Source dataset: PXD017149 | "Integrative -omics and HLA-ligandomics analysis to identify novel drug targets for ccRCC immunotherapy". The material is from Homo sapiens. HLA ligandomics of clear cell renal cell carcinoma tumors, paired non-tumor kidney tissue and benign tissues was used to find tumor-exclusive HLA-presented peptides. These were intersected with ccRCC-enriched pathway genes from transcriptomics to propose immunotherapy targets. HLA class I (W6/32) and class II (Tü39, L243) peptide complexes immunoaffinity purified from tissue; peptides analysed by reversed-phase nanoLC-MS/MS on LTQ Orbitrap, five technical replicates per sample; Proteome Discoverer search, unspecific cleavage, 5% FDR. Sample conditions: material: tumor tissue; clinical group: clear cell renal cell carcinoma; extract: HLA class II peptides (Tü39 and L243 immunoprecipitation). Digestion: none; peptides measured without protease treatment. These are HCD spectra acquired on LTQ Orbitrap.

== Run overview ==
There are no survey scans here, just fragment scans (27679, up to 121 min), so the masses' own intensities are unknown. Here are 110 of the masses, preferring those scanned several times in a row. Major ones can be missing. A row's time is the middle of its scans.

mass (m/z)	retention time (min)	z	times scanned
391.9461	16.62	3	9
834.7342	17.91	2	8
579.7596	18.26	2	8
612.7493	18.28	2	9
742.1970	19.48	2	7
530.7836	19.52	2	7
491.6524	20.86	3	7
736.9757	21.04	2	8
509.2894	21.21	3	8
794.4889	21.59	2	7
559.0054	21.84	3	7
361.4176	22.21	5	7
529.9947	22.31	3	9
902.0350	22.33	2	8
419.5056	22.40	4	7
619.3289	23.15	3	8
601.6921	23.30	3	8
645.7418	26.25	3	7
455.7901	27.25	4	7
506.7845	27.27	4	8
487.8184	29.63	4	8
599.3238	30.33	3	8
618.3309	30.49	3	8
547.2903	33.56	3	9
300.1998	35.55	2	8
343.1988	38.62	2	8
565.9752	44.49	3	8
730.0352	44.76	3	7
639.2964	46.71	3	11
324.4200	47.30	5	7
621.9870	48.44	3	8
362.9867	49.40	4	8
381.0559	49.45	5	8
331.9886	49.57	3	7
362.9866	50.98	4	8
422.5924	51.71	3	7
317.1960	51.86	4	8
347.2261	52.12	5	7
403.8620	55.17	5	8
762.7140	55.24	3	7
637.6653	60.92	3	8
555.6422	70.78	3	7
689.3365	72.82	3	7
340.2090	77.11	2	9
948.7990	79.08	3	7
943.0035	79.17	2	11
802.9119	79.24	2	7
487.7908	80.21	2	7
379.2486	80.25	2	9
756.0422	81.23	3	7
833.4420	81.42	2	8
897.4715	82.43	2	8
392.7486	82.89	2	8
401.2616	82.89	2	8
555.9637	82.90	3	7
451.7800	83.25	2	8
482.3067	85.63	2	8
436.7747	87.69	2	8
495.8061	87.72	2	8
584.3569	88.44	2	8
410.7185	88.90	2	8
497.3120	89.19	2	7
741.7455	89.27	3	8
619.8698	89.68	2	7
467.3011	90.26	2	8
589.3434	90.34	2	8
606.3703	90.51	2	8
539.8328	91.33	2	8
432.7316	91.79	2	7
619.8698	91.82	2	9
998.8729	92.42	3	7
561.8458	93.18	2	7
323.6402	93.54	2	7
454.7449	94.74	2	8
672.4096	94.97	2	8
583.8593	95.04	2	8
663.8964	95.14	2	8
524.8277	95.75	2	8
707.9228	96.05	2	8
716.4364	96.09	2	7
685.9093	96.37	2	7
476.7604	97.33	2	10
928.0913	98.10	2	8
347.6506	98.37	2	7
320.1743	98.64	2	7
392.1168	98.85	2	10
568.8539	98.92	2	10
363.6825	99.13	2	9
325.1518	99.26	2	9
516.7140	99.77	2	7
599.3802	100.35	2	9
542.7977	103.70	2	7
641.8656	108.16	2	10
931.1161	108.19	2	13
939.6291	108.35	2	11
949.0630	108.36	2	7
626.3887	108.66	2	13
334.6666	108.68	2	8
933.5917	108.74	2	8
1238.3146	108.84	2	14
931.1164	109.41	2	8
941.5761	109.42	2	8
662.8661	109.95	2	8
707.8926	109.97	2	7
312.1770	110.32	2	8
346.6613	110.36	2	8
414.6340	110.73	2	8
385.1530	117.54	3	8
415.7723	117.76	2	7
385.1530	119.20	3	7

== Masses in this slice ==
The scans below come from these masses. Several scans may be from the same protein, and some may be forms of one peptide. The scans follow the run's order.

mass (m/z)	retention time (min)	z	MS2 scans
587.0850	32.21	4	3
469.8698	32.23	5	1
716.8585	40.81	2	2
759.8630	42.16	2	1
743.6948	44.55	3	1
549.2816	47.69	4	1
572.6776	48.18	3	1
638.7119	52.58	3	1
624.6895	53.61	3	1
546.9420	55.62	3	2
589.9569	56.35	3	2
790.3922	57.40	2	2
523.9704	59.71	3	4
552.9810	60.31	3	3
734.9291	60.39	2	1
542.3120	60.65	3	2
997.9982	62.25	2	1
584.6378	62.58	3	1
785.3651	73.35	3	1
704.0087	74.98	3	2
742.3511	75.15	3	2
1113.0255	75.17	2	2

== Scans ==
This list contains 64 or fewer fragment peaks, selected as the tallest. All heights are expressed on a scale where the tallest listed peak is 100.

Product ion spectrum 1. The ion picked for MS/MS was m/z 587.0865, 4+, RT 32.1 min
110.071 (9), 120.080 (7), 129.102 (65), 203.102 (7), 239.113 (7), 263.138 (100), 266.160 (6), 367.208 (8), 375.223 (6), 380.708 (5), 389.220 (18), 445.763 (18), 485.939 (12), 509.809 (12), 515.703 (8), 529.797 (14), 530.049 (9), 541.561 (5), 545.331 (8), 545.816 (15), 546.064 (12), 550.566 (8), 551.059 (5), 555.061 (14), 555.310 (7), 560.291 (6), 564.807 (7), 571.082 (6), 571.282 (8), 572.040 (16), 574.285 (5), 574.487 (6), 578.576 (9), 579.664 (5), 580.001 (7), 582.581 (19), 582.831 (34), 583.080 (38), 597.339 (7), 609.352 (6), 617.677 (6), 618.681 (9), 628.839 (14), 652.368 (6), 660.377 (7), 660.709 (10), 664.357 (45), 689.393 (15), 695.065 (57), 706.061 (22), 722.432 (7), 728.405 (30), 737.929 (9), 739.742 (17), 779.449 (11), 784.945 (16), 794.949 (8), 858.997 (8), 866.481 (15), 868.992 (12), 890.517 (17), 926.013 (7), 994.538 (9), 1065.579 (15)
Possible sequences:
#1 KTHKNPALKAQSGPVRSGPKPF, probability 99%
Fragment matches: y2 at 263.138, b20+++ at 695.065, y13++ at 664.357, prec-NH3++++ 13C at 583.080, prec-NH3++++ at 582.831, y14++ at 728.405, y20+++ at 706.061, prec-H2O++++ at 582.581, b7++ at 389.220, b8++ at 445.763, b8 at 890.517, y21+++ at 739.742, y15++ at 784.945, y20++++ at 529.797, y12++ at 628.839, y21++++ at 555.061, y14+++ at 485.939, b9++ at 509.809, y17++ at 868.992, b15++ at 779.449, y19+++ 13C at 660.709, y20++++ 13C at 530.049, immonium H at 110.071, b3 at 367.208, b10++ at 545.331, y19+++ at 660.377, internal-TH at 239.113, y18++ at 926.013, immonium F at 120.080, y11++ at 564.807, y21++++ 13C at 555.310, y17+++ 13C at 580.001, y18+++ at 617.677, b19+++ at 652.368, internal-HK at 266.160, b7-NH3++ at 380.708, y17+++ at 579.664

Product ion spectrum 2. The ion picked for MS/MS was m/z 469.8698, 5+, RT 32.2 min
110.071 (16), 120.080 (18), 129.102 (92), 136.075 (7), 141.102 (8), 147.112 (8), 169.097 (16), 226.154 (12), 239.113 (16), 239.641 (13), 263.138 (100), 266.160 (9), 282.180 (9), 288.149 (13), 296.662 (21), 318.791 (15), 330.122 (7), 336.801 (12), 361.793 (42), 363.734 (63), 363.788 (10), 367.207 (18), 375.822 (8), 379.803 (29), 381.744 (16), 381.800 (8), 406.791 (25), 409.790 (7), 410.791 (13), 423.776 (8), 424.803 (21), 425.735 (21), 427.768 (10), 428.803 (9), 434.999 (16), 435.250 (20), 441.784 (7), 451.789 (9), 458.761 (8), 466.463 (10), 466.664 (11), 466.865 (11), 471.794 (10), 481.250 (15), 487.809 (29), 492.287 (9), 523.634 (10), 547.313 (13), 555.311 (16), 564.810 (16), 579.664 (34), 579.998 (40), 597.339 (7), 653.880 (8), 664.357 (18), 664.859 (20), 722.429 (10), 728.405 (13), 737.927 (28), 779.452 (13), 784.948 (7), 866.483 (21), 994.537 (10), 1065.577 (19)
Same neutral mass as scan 1, in a different charge state and at about the same time. Shared peaks include scan 1's b3, b15++, y2, y11++, y13++, y14++, y15++ and y17+++.
Possible sequences:
#1 KTHKNPALKAQSGPVRSGPKPF, probability 90%
Fragment matches: y2 at 263.138, y17+++ 13C at 579.998, y17+++ at 579.664, b5-NH3++ at 296.662, y13++ 13C at 664.859, y8-H2O++ at 435.250, b3 at 367.207, y13++ at 664.357, immonium F at 120.080, immonium H at 110.071, y11++ at 564.810, internal-THKN at 481.250, y14++ at 728.405, y16+++ at 547.313, b4-NH3++ at 239.641, b15++ at 779.452, prec-NH3^5 13C at 466.664, prec-NH3^5 13C2 at 466.865, prec-NH3^5 at 466.463, y15+++ at 523.634, internal-PAL at 282.180, y15++ at 784.948

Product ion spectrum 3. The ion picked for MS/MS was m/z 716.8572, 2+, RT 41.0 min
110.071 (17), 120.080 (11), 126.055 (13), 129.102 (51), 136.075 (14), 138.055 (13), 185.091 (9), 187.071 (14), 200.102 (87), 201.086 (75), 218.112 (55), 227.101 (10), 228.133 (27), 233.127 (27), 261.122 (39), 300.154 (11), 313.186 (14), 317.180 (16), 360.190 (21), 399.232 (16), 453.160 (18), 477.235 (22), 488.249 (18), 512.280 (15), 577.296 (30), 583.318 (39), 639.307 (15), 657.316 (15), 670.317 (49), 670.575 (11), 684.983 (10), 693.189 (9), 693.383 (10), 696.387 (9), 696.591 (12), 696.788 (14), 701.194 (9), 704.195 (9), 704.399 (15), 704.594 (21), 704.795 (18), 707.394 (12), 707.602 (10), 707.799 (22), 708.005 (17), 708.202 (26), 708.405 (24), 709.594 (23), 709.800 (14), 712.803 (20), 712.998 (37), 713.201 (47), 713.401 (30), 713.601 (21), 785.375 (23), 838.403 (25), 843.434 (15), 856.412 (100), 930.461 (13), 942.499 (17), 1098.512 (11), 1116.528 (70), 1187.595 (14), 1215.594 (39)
Possible sequences:
#1 ADSPSKAGAAPYVQA, probability 99%
Fragment matches: b10 at 856.412, y2-H2O at 200.102, y2-NH3 at 201.086, b12 at 1116.528, y2 at 218.112, b13 at 1215.594, y5 at 577.296, b10-H2O at 838.403, b9 at 785.375, b11++ at 477.235, internal-PYV at 360.190, internal-PYVQ at 488.249, y3 at 317.180, b7-H2O at 639.307, b7 at 657.316, internal-PSKAGA at 512.280, immonium Y at 136.075, internal-PSK at 313.186, b2 at 187.071, a13 at 1187.595, b12-H2O at 1098.512, y3-NH3 at 300.154

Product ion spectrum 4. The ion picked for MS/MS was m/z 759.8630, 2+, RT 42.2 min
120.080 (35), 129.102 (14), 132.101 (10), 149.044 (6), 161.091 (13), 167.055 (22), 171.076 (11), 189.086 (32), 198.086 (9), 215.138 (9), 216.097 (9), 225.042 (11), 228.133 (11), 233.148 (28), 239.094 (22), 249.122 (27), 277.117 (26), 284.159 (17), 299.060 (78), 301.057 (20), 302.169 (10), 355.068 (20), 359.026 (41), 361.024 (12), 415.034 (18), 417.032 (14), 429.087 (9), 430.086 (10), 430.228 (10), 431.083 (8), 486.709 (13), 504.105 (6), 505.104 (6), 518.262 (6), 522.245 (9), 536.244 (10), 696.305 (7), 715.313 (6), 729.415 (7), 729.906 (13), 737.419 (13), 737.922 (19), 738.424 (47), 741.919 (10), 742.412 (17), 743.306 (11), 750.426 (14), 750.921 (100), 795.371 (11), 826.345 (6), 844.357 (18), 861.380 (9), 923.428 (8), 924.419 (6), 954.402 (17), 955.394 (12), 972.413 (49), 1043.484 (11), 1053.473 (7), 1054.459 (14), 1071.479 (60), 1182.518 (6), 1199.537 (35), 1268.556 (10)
Possible sequences:
#1 FENTNHTQVQSTL, probability 99%
Fragment matches: b9 at 1071.479, b8 at 972.413, immonium F at 120.080, b10 at 1199.537, y2 at 233.148, a2 at 249.122, b2 at 277.117, b7 at 844.357, b8-H2O at 954.402, b9-NH3 at 1054.459, b8++ at 486.709, b8-NH3 at 955.394, a9 at 1043.484, b6 at 743.306, y4-H2O at 430.228, b11-H2O at 1268.556, y1 at 132.101, y3-H2O at 302.169, b9++ at 536.244, y2-H2O at 215.138, b9-H2O at 1053.473, b10-NH3 at 1182.518, a6 at 715.313, b7-H2O at 826.345

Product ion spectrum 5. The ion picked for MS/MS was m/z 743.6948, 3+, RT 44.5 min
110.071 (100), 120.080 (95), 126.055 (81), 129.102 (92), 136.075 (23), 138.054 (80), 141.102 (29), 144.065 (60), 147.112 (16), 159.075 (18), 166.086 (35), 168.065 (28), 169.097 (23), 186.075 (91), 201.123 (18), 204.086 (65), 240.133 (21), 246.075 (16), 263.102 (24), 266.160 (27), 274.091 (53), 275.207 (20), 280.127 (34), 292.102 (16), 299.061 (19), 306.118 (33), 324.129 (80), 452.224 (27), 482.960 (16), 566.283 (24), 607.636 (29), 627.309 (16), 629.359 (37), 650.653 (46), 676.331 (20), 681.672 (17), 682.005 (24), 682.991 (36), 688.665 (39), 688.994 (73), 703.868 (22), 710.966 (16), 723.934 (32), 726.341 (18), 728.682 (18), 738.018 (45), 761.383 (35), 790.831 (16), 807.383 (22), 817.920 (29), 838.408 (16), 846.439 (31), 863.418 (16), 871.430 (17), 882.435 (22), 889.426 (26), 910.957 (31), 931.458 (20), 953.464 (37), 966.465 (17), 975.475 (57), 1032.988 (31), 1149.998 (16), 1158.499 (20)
Possible sequences:
#1 DAHKSEVAHRFKDLGEENF, probability 99%
Fragment matches: immonium H at 110.071, immonium F at 120.080, b3 at 324.129, b9 at 975.475, prec-NH3+++ at 738.018, y16++ at 953.464, y1 at 166.086, b13++ at 761.383, y2 at 280.127, b3-H2O at 306.118, b16++ at 910.957, b15++ at 846.439, b14++ at 817.920, b4 at 452.224, y15++ at 889.426, y17+++ 13C at 682.005, b10++ at 566.283, y2-NH3 at 263.102, b12++ at 703.868, a2 at 159.075, b17-H2O++ at 966.465, y17+++ at 681.672, b8 at 838.408

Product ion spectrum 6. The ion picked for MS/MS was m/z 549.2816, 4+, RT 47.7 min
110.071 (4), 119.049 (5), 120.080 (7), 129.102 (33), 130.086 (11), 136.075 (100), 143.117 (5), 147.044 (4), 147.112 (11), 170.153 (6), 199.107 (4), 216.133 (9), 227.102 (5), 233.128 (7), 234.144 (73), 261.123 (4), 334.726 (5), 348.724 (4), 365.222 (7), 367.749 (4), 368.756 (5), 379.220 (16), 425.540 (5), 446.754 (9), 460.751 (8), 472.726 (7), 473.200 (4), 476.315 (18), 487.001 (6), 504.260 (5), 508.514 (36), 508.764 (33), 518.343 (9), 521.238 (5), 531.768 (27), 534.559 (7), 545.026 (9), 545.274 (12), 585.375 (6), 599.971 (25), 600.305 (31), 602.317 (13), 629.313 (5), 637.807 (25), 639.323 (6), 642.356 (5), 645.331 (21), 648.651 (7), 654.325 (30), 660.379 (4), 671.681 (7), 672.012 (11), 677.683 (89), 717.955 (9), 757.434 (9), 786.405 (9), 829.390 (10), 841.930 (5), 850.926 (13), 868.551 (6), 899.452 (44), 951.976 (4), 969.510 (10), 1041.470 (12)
Possible sequences:
#1 YPEKRFVPDGNRISWDSK, probability 90%
Fragment matches: immonium Y at 136.075, y17+++ at 677.683, y2 at 234.144, y17++++ at 508.514, y1-H2O at 129.102, y17++++ 13C at 508.764, b16+++ at 654.325, y9++ at 531.768, y11++ at 637.807, y16+++ at 645.331, y15+++ at 602.317, prec-NH3++++ 13C at 545.274, y1 at 147.112, y1-NH3 at 130.086, y2-H2O at 216.133, internal-PEKRFV at 757.434, prec-NH3++++ at 545.026, b7++ at 460.751, a2 at 233.128, immonium F at 120.080, y11+++ at 425.540, internal-PE at 227.102, internal-PE-CO at 199.107, b2 at 261.123

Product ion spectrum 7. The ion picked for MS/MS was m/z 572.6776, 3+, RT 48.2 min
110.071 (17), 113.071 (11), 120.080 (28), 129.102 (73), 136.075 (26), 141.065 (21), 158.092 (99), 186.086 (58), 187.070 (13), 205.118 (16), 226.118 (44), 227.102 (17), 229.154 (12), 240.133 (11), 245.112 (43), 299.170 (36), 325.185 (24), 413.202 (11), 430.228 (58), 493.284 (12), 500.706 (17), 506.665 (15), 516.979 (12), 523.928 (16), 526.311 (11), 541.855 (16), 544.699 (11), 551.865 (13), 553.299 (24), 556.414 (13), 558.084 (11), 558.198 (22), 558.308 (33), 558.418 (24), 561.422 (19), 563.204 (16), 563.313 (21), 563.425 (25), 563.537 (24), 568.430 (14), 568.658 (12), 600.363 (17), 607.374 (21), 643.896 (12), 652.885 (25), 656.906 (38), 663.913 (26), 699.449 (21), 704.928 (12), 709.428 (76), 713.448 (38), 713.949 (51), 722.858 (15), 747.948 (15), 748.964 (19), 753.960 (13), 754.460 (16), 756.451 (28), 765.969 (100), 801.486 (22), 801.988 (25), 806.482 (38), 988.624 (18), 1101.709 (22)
Possible sequences:
#1 NALLVRYTKKVPQVS, probability 90%
Fragment matches: y13++ at 765.969, a2 at 158.092, y12++ at 709.428, b2 at 186.086, y4 at 430.228, b3 at 299.170, b13++ at 756.451, immonium Y at 136.075, y11++ at 652.885, y14++ 13C at 801.988, internal-VPQ at 325.185, y14++ at 801.486, y2 at 205.118, b11++ at 643.896, y4-NH3 at 413.202

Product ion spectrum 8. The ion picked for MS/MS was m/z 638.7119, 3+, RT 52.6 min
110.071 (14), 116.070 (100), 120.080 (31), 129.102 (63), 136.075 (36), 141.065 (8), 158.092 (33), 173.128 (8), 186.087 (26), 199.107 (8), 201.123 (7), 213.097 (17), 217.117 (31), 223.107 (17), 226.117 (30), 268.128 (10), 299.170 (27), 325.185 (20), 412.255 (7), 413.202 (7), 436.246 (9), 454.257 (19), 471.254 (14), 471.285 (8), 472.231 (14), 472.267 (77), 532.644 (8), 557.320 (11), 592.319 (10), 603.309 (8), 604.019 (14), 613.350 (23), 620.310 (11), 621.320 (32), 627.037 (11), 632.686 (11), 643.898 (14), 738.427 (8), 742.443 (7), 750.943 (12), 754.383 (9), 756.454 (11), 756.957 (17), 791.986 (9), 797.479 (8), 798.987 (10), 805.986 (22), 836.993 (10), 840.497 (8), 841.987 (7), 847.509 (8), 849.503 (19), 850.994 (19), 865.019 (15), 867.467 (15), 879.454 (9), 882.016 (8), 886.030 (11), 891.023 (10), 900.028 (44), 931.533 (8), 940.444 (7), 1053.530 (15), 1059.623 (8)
Compared with scan 7, the neutral mass is about 198.10 Da heavier. The peaks in common include scan 7's b2, b3, b11++ and b13++. Shifted by that mass, divided by the ion's charge: that scan's y13++ to 865.019 (y15++ here).
Possible sequences:
#1 NALLVRYTKKVPQVSTP, probability 99%
Fragment matches: y1 at 116.070, b16++ at 900.028, immonium Y at 136.075, a2 at 158.092, y2 at 217.117, b3 at 299.170, b2 at 186.087, b14++ at 805.986, internal-VPQ at 325.185, b15++ at 849.503, b13++ 13C at 756.957, y15++ at 865.019, b11++ at 643.898, b13++ at 756.454, b16-H2O++ at 891.023, b15-H2O++ at 840.497, b14-NH3++ at 797.479, b8 at 931.533, b9 at 1059.623, y2-H2O at 199.107, b4 at 412.255

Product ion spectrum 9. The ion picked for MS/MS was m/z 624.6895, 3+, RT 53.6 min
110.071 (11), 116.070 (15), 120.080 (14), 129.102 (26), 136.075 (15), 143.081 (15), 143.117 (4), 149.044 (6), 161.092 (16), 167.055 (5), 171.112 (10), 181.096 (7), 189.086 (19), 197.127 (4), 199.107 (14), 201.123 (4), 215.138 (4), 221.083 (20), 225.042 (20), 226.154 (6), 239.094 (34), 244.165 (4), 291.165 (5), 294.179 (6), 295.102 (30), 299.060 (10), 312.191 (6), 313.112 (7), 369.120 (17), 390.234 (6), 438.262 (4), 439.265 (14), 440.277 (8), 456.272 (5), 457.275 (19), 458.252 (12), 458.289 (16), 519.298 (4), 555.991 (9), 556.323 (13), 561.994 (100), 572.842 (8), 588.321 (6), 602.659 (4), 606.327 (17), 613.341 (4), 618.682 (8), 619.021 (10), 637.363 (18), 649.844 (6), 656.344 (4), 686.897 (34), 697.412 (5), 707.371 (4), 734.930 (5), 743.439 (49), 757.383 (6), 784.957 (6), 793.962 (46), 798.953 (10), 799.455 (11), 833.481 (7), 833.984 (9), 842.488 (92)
Possible sequences:
#1 STPTLVEVSRNLGKVGSK, probability 90%
Fragment matches: y16+++ at 561.994, y16++ at 842.488, y14++ at 743.439, y15++ at 793.962, y13++ at 686.897, y1-H2O at 129.102, b2 at 189.086, y12++ at 637.363, a2 at 161.092, prec-H2O+++ 13C at 619.021, y16-H2O++ 13C at 833.984, prec-H2O+++ at 618.682, y11++ at 572.842, y16-H2O++ at 833.481, internal-PTL-H2O at 294.179, y4 at 390.234, internal-PTL at 312.191, y15-H2O++ at 784.957, y3 at 291.165, y14-NH3++ at 734.930

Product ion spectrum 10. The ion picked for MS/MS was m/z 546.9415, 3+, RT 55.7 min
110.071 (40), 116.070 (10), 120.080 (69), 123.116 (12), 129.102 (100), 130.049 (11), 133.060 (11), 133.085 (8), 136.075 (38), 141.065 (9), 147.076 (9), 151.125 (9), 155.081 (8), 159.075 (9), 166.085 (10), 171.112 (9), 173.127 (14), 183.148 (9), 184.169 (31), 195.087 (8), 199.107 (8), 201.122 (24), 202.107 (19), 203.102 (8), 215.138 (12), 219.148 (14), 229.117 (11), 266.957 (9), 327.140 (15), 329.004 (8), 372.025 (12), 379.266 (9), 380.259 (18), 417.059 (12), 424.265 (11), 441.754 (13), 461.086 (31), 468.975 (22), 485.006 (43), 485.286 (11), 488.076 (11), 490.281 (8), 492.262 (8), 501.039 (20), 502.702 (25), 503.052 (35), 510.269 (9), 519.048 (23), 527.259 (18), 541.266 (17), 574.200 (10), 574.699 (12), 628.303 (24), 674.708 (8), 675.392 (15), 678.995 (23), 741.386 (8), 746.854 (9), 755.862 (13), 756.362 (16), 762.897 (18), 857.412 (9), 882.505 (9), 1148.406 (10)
Possible sequences:
#1 KTDFYKDLTSLGHN, probability 90%
Fragment matches: immonium F at 120.080, immonium H at 110.071, immonium Y at 136.075, y6 at 628.303, y5 at 527.259, prec-NH3+++ at 541.266, y13++ 13C at 756.362, y3 at 327.140, y13++ at 755.862, y1 at 133.060, y13-H2O++ at 746.854, y7 at 741.386

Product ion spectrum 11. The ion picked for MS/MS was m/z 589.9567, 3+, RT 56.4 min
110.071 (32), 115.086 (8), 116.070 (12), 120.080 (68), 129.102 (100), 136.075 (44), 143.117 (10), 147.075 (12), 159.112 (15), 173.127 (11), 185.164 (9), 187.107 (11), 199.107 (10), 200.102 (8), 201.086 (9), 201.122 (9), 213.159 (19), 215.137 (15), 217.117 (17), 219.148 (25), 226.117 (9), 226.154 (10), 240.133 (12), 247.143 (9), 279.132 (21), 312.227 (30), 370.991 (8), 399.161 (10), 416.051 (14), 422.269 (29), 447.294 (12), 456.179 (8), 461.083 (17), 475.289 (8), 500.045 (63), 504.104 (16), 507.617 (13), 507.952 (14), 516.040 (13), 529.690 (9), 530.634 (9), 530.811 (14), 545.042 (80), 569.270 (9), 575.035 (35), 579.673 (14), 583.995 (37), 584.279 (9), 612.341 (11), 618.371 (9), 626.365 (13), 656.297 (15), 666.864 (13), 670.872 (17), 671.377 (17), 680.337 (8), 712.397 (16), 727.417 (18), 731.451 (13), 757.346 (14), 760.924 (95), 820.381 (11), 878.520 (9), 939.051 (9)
Against scan 10, the neutral mass is about 129.05 Da heavier. Shifted by that mass, divided by the ion's charge: scan 10's y3 to 456.179 (y4 here), y5 to 656.297 (y6 here), y6 to 757.346 (y7 here), y13++ to 820.381 (y14++ here).
Possible sequences:
#1 KTDFYKDLTSLGHNE, probability 90%
Fragment matches: immonium F at 120.080, immonium Y at 136.075, immonium H at 110.071, y6 at 656.297, y7 at 757.346, y14++ at 820.381, y3 at 399.161, y5 at 569.270, prec-NH3+++ at 584.279, y4 at 456.179

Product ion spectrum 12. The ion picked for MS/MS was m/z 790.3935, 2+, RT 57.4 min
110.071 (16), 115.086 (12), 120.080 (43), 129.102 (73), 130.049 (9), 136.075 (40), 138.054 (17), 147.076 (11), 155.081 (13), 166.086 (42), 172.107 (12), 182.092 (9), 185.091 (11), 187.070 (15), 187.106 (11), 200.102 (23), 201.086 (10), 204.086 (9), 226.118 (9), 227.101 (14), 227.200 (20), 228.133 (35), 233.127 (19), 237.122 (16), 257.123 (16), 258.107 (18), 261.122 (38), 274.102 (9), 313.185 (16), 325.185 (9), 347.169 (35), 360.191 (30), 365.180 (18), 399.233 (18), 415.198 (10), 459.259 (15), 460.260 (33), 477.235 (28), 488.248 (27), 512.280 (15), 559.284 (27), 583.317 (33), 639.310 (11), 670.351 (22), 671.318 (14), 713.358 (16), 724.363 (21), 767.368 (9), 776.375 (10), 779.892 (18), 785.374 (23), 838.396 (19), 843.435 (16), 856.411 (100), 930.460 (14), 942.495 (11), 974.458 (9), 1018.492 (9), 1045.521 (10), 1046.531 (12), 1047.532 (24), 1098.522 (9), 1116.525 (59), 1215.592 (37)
Compared with scan 3, this peptide measures about 147.07 Da heavier. The peaks in common include scan 3's b2, b9, b10, b11++, b12 and b13. Shifted by that mass: that scan's y2 to 365.180 (y3 here), y5 to 724.363 (y6 here).
Possible sequences:
#1 ADSPSKAGAAPYVQAF, probability 99%
Fragment matches: b10 at 856.411, b12 at 1116.525, immonium F at 120.080, y1 at 166.086, immonium Y at 136.075, b13 at 1215.592, y3-H2O at 347.169, internal-PYV at 360.191, b11++ at 477.235, internal-PYVQ at 488.248, internal-PYVQA at 559.284, b9 at 785.374, internal-AGA at 200.102, y6 at 724.363, b10-H2O at 838.396, y3 at 365.180, y2 at 237.122, internal-PSK at 313.185, b2 at 187.070, internal-PSKAGA at 512.280, b7-H2O at 639.310, b3 at 274.102, b9-H2O at 767.368, b12-H2O at 1098.522

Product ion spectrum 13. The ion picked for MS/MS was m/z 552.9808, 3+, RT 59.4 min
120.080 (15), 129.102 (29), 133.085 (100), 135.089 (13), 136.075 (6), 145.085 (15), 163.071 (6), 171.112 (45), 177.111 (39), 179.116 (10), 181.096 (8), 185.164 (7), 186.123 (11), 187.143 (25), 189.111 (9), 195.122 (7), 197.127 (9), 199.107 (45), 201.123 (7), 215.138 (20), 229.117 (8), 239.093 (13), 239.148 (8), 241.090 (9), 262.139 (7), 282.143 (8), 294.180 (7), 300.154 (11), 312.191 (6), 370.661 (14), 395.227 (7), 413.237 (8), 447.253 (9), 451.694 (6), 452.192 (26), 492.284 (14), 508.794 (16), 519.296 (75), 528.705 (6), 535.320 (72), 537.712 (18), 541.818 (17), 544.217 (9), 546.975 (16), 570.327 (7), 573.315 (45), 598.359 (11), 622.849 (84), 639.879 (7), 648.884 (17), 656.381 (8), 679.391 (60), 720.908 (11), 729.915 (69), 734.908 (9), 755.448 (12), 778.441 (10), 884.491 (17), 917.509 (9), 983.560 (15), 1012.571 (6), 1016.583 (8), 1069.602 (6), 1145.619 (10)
Possible sequences:
#1 TPTLVEVSRNLGKVGS, probability 99%
Fragment matches: y12++ at 622.849, y15+++ at 519.296, y14++ at 729.915, y13++ at 679.391, a2 at 171.112, b2 at 199.107, y11++ at 573.315, internal-TL-CO at 187.143, internal-TL at 215.138, y10++ at 508.794, prec-H2O+++ at 546.975, internal-GK at 186.123, y14-H2O++ at 720.908, b3 at 300.154, y11 at 1145.619, y15++ at 778.441, y9 at 917.509, internal-TL-H2O at 197.127, y5 at 447.253, b2-H2O at 181.096, y10 at 1016.583, internal-VE at 229.117, b4 at 413.237, b3-H2O at 282.143, internal-PTL-H2O at 294.180, b4-H2O at 395.227, internal-VE-CO at 201.123, y3 at 262.139, y2 at 163.071, internal-PTL at 312.191

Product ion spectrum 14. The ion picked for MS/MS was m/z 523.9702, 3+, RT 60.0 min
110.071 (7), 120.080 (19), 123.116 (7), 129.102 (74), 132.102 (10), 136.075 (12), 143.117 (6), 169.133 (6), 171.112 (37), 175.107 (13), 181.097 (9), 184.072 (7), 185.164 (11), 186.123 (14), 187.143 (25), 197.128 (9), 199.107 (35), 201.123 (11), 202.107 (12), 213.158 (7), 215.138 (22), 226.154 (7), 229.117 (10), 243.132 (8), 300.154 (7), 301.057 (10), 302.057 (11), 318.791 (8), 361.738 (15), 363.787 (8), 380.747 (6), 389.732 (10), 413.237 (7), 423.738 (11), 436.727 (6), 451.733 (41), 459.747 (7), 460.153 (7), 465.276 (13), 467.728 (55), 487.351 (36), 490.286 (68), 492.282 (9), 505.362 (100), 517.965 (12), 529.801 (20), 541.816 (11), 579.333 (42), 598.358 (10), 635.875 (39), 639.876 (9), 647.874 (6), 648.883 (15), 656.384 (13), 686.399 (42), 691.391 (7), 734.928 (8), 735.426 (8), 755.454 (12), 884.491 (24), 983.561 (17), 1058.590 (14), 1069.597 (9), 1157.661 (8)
Against scan 13, the neutral mass is about 87.03 Da lighter. Recurring here: scan 13's b2, b3 and b4. Moved by the same mass, divided by the ion's charge: scan 13's y3 to 175.107 (y2 here), y10++ to 465.276 (y9++ here), y11 to 1058.590 (y10 here), y11++ to 529.801 (y10++ here), y12++ to 579.333 (y11++ here).
Possible sequences:
#1 TPTLVEVSRNLGKVG, probability 99%
Fragment matches: y14+++ at 490.286, y13++ at 686.399, y11++ at 579.333, y12++ at 635.875, a2 at 171.112, b2 at 199.107, y10++ at 529.801, y10 at 1058.590, y9++ at 465.276, y2 at 175.107, prec-H2O+++ at 517.965, b2-H2O at 181.097, b9++ at 492.282, y11 at 1157.661, y14++ 13C at 735.426, y14++ at 734.928, b4 at 413.237, b3 at 300.154

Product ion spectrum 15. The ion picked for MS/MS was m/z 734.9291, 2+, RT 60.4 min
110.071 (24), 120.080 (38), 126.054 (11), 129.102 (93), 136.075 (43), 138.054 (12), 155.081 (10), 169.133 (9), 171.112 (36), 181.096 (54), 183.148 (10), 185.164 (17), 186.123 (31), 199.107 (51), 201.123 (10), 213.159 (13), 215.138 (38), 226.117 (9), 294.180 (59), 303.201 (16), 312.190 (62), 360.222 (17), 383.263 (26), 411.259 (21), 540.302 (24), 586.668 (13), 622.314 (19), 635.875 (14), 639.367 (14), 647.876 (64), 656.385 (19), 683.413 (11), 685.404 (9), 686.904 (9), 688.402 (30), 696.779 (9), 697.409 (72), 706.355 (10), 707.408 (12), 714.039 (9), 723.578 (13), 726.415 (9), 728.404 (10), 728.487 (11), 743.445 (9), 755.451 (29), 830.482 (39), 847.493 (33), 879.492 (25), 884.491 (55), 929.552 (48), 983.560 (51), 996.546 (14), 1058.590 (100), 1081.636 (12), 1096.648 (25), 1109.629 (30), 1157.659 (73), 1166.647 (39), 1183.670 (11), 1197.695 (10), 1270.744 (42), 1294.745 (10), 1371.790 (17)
Relative to scan 14, this peptide measures about 101.05 Da lighter. Shared peaks include scan 14's y10, y11 and y12++. Moved by the same mass: scan 14's b3 to 199.107 (b2 here), b4 to 312.190 (b3 here).
Possible sequences:
#1 PTLVEVSRNLGKVG, probability 98%
Fragment matches: y10 at 1058.590, y11 at 1157.659, b13++ at 697.409, b12++ at 647.876, b3 at 312.190, b3-H2O at 294.180, b2-H2O at 181.096, b2 at 199.107, y9 at 929.552, y12 at 1270.744, b11 at 1166.647, y8 at 830.482, internal-TL at 215.138, a2 at 171.112, internal-GK at 186.123, b13-H2O++ at 688.402, b10 at 1109.629, a4 at 383.263, b5 at 540.302, b4 at 411.259, internal-LV-CO at 185.164, y4 at 360.222, y13 at 1371.790, y3 at 303.201, b9 at 996.546, b6 at 639.367, y12++ at 635.875, internal-LV at 213.159, a10 at 1081.636, b12 at 1294.745, y7 at 743.445

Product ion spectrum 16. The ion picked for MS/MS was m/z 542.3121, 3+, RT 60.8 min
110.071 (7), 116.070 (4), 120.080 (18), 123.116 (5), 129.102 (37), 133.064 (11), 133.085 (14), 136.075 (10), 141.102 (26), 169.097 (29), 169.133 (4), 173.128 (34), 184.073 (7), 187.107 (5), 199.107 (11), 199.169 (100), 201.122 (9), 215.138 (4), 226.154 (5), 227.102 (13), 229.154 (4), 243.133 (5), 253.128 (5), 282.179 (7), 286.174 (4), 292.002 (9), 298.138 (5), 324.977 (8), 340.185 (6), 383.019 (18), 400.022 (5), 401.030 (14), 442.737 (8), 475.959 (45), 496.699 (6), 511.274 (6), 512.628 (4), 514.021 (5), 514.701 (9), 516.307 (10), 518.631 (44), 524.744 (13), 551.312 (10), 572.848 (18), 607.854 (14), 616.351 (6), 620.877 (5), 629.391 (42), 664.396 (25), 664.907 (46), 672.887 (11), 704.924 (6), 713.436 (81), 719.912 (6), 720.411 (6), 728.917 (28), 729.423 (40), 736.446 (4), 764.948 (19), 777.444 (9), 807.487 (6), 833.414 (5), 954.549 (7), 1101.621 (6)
Possible sequences:
#1 APELLFFAKRYKAA, probability 99%
Fragment matches: y13+++ at 518.631, y12++ 13C at 729.423, b2 at 169.097, y12++ at 728.917, a2 at 141.102, y11++ at 664.396, immonium F at 120.080, y10++ at 607.854, immonium Y at 136.075, y9++ at 551.312, y13++ at 777.444, y8 at 954.549, y9 at 1101.621, internal-PEL at 340.185, y12-NH3++ at 720.411, y7 at 807.487, y12-H2O++ at 719.912, b3 at 298.138, y6 at 736.446

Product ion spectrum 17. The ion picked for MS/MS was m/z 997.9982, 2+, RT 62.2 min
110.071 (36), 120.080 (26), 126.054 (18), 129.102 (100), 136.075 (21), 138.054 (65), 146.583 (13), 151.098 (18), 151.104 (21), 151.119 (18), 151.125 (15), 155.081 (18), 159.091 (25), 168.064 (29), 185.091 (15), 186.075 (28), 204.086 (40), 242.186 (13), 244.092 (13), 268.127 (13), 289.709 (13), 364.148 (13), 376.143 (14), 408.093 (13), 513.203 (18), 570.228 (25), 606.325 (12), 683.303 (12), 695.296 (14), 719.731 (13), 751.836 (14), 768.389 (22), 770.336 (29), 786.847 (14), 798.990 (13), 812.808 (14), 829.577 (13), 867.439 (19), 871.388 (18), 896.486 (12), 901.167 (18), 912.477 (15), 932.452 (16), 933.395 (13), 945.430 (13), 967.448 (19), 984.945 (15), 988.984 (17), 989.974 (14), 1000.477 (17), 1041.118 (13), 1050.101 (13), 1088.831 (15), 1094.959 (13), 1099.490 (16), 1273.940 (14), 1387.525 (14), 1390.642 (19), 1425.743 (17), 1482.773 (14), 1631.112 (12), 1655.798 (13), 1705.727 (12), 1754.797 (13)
Possible sequences:
#1 LKTDFYKDLTSLGHNEN, probability 98%
Fragment matches: immonium H at 110.071, y7 at 770.336, immonium F at 120.080, y5 at 570.228, b6 at 768.389, immonium Y at 136.075, b15++ at 867.439, y9-NH3 at 967.448, y12 at 1390.642, y4 at 513.203, y8 at 871.388, prec-H2O++ at 988.984, b12 at 1425.743, y16-H2O++ at 932.452, y10 at 1099.490, b13 at 1482.773, y3 at 376.143, y2-H2O at 244.092, b2 at 242.186, internal-TDF at 364.148, y6 at 683.303, b7 at 896.486

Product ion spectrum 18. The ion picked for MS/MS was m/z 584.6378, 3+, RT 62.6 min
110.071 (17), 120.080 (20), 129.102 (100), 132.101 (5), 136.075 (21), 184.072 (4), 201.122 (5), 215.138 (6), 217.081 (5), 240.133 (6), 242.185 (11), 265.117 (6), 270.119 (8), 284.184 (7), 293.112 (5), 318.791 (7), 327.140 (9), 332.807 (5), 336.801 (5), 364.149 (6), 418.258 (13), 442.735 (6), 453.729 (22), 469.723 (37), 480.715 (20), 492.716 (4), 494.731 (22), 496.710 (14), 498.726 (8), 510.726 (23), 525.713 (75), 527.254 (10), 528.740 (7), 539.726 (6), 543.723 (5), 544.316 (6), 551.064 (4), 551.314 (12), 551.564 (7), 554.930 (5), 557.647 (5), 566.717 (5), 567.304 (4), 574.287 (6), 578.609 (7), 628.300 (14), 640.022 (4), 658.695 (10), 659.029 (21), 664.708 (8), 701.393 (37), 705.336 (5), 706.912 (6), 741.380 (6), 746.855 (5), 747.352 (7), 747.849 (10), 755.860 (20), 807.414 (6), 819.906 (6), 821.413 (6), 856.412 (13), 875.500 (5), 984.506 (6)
Against scan 10, this peptide measures about 113.09 Da heavier. Shared peaks include that scan's y3, y5, y6, y7 and y13++.
Possible sequences:
#1 LKTDFYKDLTSLGHN, probability 99%
Fragment matches: immonium Y at 136.075, immonium F at 120.080, y13++ at 755.860, immonium H at 110.071, y6 at 628.300, y8 at 856.412, b2 at 242.185, y5 at 527.254, y13-NH3++ 13C at 747.849, y3 at 327.140, y2 at 270.119, y13-NH3++ at 747.352, internal-TDF at 364.149, y7 at 741.380, y14++ at 819.906, y10++ at 574.287, y9 at 984.506, y12++ at 705.336, y13-H2O++ at 746.855

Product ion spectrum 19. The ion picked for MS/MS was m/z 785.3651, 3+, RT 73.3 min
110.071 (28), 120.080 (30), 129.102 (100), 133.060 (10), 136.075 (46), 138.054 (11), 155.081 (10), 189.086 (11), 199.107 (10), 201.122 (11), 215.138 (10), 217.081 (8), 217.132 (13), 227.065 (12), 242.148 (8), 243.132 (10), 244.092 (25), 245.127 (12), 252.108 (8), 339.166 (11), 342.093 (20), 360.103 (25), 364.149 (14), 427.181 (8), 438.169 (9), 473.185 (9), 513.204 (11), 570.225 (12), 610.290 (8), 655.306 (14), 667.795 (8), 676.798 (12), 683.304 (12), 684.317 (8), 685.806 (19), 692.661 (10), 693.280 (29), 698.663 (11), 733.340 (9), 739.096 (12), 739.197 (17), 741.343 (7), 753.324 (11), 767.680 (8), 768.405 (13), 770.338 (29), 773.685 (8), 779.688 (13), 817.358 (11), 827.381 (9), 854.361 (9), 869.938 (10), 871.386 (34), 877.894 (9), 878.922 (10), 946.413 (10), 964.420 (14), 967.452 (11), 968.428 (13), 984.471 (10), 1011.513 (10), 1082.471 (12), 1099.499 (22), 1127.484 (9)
Against scan 17, this peptide measures about 359.09 Da heavier. The peaks in common include scan 17's y4, y5, y6, y7, y8 and y10. Moved by the same mass: that scan's b6 to 1127.484 (b9 here).
Possible sequences:
#1 EDDLKTDFYKDLTSLGHNEN, probability 99%
Fragment matches: immonium Y at 136.075, y8 at 871.386, immonium F at 120.080, y7 at 770.338, immonium H at 110.071, b3 at 360.103, y2-H2O at 244.092, y10 at 1099.499, b3-H2O at 342.093, b11++ at 685.806, internal-TDF at 364.149, b8 at 964.420, prec-NH3+++ at 779.688, b11-H2O++ at 676.798, y10-NH3 at 1082.471, y5 at 570.225, y6 at 683.304, b2-H2O at 227.065, internal-SL at 201.122, internal-TS at 189.086, y9-NH3 at 967.452, b7 at 817.358, y4 at 513.204, b8-H2O at 946.413, y1 at 133.060, y9 at 984.471, internal-LT at 215.138, internal-GHNE at 438.169, b4 at 473.185, y8-NH3 at 854.361, b14-H2O++ at 827.381, b12-H2O++ at 733.340, b9 at 1127.484, b6-H2O at 684.317, internal-HN at 252.108, a2 at 217.081

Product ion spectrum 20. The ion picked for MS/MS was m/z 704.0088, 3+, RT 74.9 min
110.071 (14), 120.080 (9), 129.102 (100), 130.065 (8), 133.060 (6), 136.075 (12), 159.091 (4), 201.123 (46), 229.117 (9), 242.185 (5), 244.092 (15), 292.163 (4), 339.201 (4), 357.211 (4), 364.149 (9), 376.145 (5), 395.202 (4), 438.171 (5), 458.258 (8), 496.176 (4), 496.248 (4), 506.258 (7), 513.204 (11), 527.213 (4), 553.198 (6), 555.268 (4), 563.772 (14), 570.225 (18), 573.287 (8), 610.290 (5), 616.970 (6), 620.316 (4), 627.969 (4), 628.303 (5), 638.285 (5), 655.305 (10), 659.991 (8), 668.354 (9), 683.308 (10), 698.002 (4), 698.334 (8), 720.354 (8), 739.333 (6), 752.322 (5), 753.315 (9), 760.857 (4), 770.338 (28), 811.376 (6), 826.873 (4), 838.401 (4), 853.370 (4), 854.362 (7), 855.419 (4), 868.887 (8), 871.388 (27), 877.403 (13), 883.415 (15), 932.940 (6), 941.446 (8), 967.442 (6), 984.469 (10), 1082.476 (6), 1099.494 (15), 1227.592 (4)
Against scan 17, this peptide measures about 115.02 Da heavier. Shared peaks include that scan's y3, y4, y5, y6, y7, y8 and y10. Moved by the same mass: scan 17's b2 to 357.211 (b3 here), b6 to 883.415 (b7 here).
Possible sequences:
#1 DLKTDFYKDLTSLGHNEN, probability 99%
Fragment matches: a2 at 201.123, y7 at 770.338, y8 at 871.388, y5 at 570.225, y2-H2O at 244.092, y10 at 1099.494, b7 at 883.415, b9++ at 563.772, immonium H at 110.071, y15++ at 877.403, immonium Y at 136.075, y4 at 513.204, y9 at 984.469, y6 at 683.308, internal-TDF at 364.149, b2 at 229.117, immonium F at 120.080, y7-NH3 at 753.315, b5 at 573.287, y15-NH3++ at 868.887, b6 at 720.354, b4 at 458.258, prec-NH3+++ at 698.334, y16++ at 941.446, y8-NH3 at 854.362, b8++ at 506.258, y9-NH3 at 967.442, y16-NH3++ at 932.940, y10-NH3 at 1082.476, y1 at 133.060, y5-NH3 at 553.198, y16+++ 13C at 628.303, internal-GHNE at 438.171, y7-H2O at 752.322, y3 at 376.145, internal-LK at 242.185, y11 at 1227.592, a7 at 855.419, b3 at 357.211, y14++ at 826.873, internal-YK at 292.163, y16+++ at 627.969, y8-H2O at 853.370, b10++ at 620.316, prec-H2O+++ at 698.002, internal-TDFY at 527.213, y4-NH3 at 496.176, y13-NH3++ at 760.857, internal-SLGH at 395.202, b3-H2O at 339.201

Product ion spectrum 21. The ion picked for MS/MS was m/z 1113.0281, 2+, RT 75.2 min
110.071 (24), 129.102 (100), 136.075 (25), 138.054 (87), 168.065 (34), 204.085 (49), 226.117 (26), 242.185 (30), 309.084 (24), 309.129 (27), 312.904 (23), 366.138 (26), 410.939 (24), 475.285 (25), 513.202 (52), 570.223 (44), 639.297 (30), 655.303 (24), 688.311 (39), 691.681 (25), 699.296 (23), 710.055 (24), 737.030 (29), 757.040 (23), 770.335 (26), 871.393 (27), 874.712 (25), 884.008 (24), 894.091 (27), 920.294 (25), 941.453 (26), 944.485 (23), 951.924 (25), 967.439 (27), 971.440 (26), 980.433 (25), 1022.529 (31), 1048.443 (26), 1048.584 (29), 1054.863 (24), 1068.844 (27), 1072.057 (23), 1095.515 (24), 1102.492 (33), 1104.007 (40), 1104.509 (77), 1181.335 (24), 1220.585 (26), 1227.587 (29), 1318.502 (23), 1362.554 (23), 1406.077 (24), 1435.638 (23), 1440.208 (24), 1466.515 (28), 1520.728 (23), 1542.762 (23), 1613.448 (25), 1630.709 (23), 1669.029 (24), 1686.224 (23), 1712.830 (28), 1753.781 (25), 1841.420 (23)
Against scan 20, this peptide measures about 115.04 Da heavier. Recurring here: scan 20's y4, y5, y7, y8, y11 and y16++. Moved by the same mass: that scan's b5 to 688.311 (b6 here).
Possible sequences:
#1 DDLKTDFYKDLTSLGHNEN, probability 90%
Fragment matches: prec-NH3++ at 1104.509, y4 at 513.202, y5 at 570.223, prec-H2O++ at 1104.007, b6 at 688.311, y11 at 1227.587, b15 at 1712.830, y8 at 871.393, y9-NH3 at 967.439, internal-GHN at 309.129, y7 at 770.335, y16++ at 941.453, y15 at 1753.781, b8-H2O at 980.433, immonium Y at 136.075, immonium H at 110.071

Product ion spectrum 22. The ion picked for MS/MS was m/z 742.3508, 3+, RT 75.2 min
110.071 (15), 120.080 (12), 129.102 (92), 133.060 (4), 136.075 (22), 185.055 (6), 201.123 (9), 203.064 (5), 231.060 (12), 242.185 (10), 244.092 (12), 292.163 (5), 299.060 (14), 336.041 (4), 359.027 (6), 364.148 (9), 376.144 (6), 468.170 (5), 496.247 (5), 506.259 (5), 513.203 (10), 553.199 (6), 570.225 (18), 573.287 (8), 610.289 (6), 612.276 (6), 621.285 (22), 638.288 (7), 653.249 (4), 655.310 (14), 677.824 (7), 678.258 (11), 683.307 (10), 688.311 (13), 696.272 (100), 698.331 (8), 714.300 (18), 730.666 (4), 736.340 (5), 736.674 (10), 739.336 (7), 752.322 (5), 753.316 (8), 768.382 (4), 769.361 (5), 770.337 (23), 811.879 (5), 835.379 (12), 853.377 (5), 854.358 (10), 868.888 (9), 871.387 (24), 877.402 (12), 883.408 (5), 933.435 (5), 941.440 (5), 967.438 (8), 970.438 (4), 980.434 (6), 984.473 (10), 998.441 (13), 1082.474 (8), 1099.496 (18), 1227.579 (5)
The same neutral mass as scan 21, at another charge and at about the same time. Recurring here: that scan's b6, y4, y5, y7, y8, y11 and y16++.
Possible sequences:
#1 DDLKTDFYKDLTSLGHNEN, probability 99%
Fragment matches: y8 at 871.387, y7 at 770.337, b10++ at 621.285, immonium Y at 136.075, y5 at 570.225, y10 at 1099.496, immonium H at 110.071, b6 at 688.311, b8 at 998.441, y2-H2O at 244.092, y15++ at 877.402, b2 at 231.060, b7 at 835.379, immonium F at 120.080, y9 at 984.473, prec-NH3+++ at 736.674, y4 at 513.203, y8-NH3 at 854.358, internal-LK at 242.185, y6 at 683.307, internal-SL at 201.123, y15-NH3++ at 868.888, internal-TDF at 364.148, y9-NH3 at 967.438, b5 at 573.287, y7-NH3 at 753.316, y10-NH3 at 1082.474, b11++ at 677.824, y3 at 376.144, b10-H2O++ at 612.276, y5-NH3 at 553.199, b8-H2O at 980.434, y8-H2O at 853.377, a2 at 203.064, y7-H2O at 752.322, y11 at 1227.579, internal-YK at 292.163, y13++ at 769.361, y16++ at 941.440, prec-H2O+++ at 736.340, y1 at 133.060

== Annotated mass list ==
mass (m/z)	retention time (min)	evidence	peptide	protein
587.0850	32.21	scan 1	KTHKNPALKAQSGPVRSGPKPF	CAP1
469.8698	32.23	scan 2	KTHKNPALKAQSGPVRSGPKPF	CAP1
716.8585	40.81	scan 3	ADSPSKAGAAPYVQA	CAP1
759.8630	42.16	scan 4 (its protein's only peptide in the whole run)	FENTNHTQVQSTL	CNN1 (rests on one peptide)
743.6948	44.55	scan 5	DAHKSEVAHRFKDLGEENF	ALB
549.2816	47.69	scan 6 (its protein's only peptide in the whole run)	YPEKRFVPDGNRISWDSK	KDR (rests on one peptide)
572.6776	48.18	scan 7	NALLVRYTKKVPQVS	ALB
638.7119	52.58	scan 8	NALLVRYTKKVPQVSTP	ALB
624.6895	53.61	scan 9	STPTLVEVSRNLGKVGSK	ALB
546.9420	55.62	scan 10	KTDFYKDLTSLGHN	C6
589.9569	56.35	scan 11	KTDFYKDLTSLGHNE	C6
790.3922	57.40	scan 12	ADSPSKAGAAPYVQAF	CAP1
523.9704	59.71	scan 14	TPTLVEVSRNLGKVG	ALB
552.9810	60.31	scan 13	TPTLVEVSRNLGKVGS	ALB
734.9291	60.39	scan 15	PTLVEVSRNLGKVG	ALB
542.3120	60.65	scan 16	APELLFFAKRYKAA	ALB
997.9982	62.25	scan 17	LKTDFYKDLTSLGHNEN	C6
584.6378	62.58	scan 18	LKTDFYKDLTSLGHN	C6
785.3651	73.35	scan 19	EDDLKTDFYKDLTSLGHNEN	C6
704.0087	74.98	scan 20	DLKTDFYKDLTSLGHNEN	C6
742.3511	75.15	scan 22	DDLKTDFYKDLTSLGHNEN	C6
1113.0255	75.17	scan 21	DDLKTDFYKDLTSLGHNEN	C6

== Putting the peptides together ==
- Scans 1, 2, 3 and 12: 3 peptides of Adenylyl cyclase-associated protein 1 (CAP1, Q01518). These scans cover residues 32-47 and 279-300 of its 475 residues.
- Scans 5, 7, 8, 9, 13, 14, 15 and 16: 8 peptides of Albumin (ALB, P02768). These scans cover residues 25-43, 175-188 and 429-460 of its 609 residues.
- Scans 10, 11, 17, 18, 19, 20, 21 and 22: 7 peptides of Complement component C6 (C6, P13671). These scans cover residues 247-266 of its 934 residues.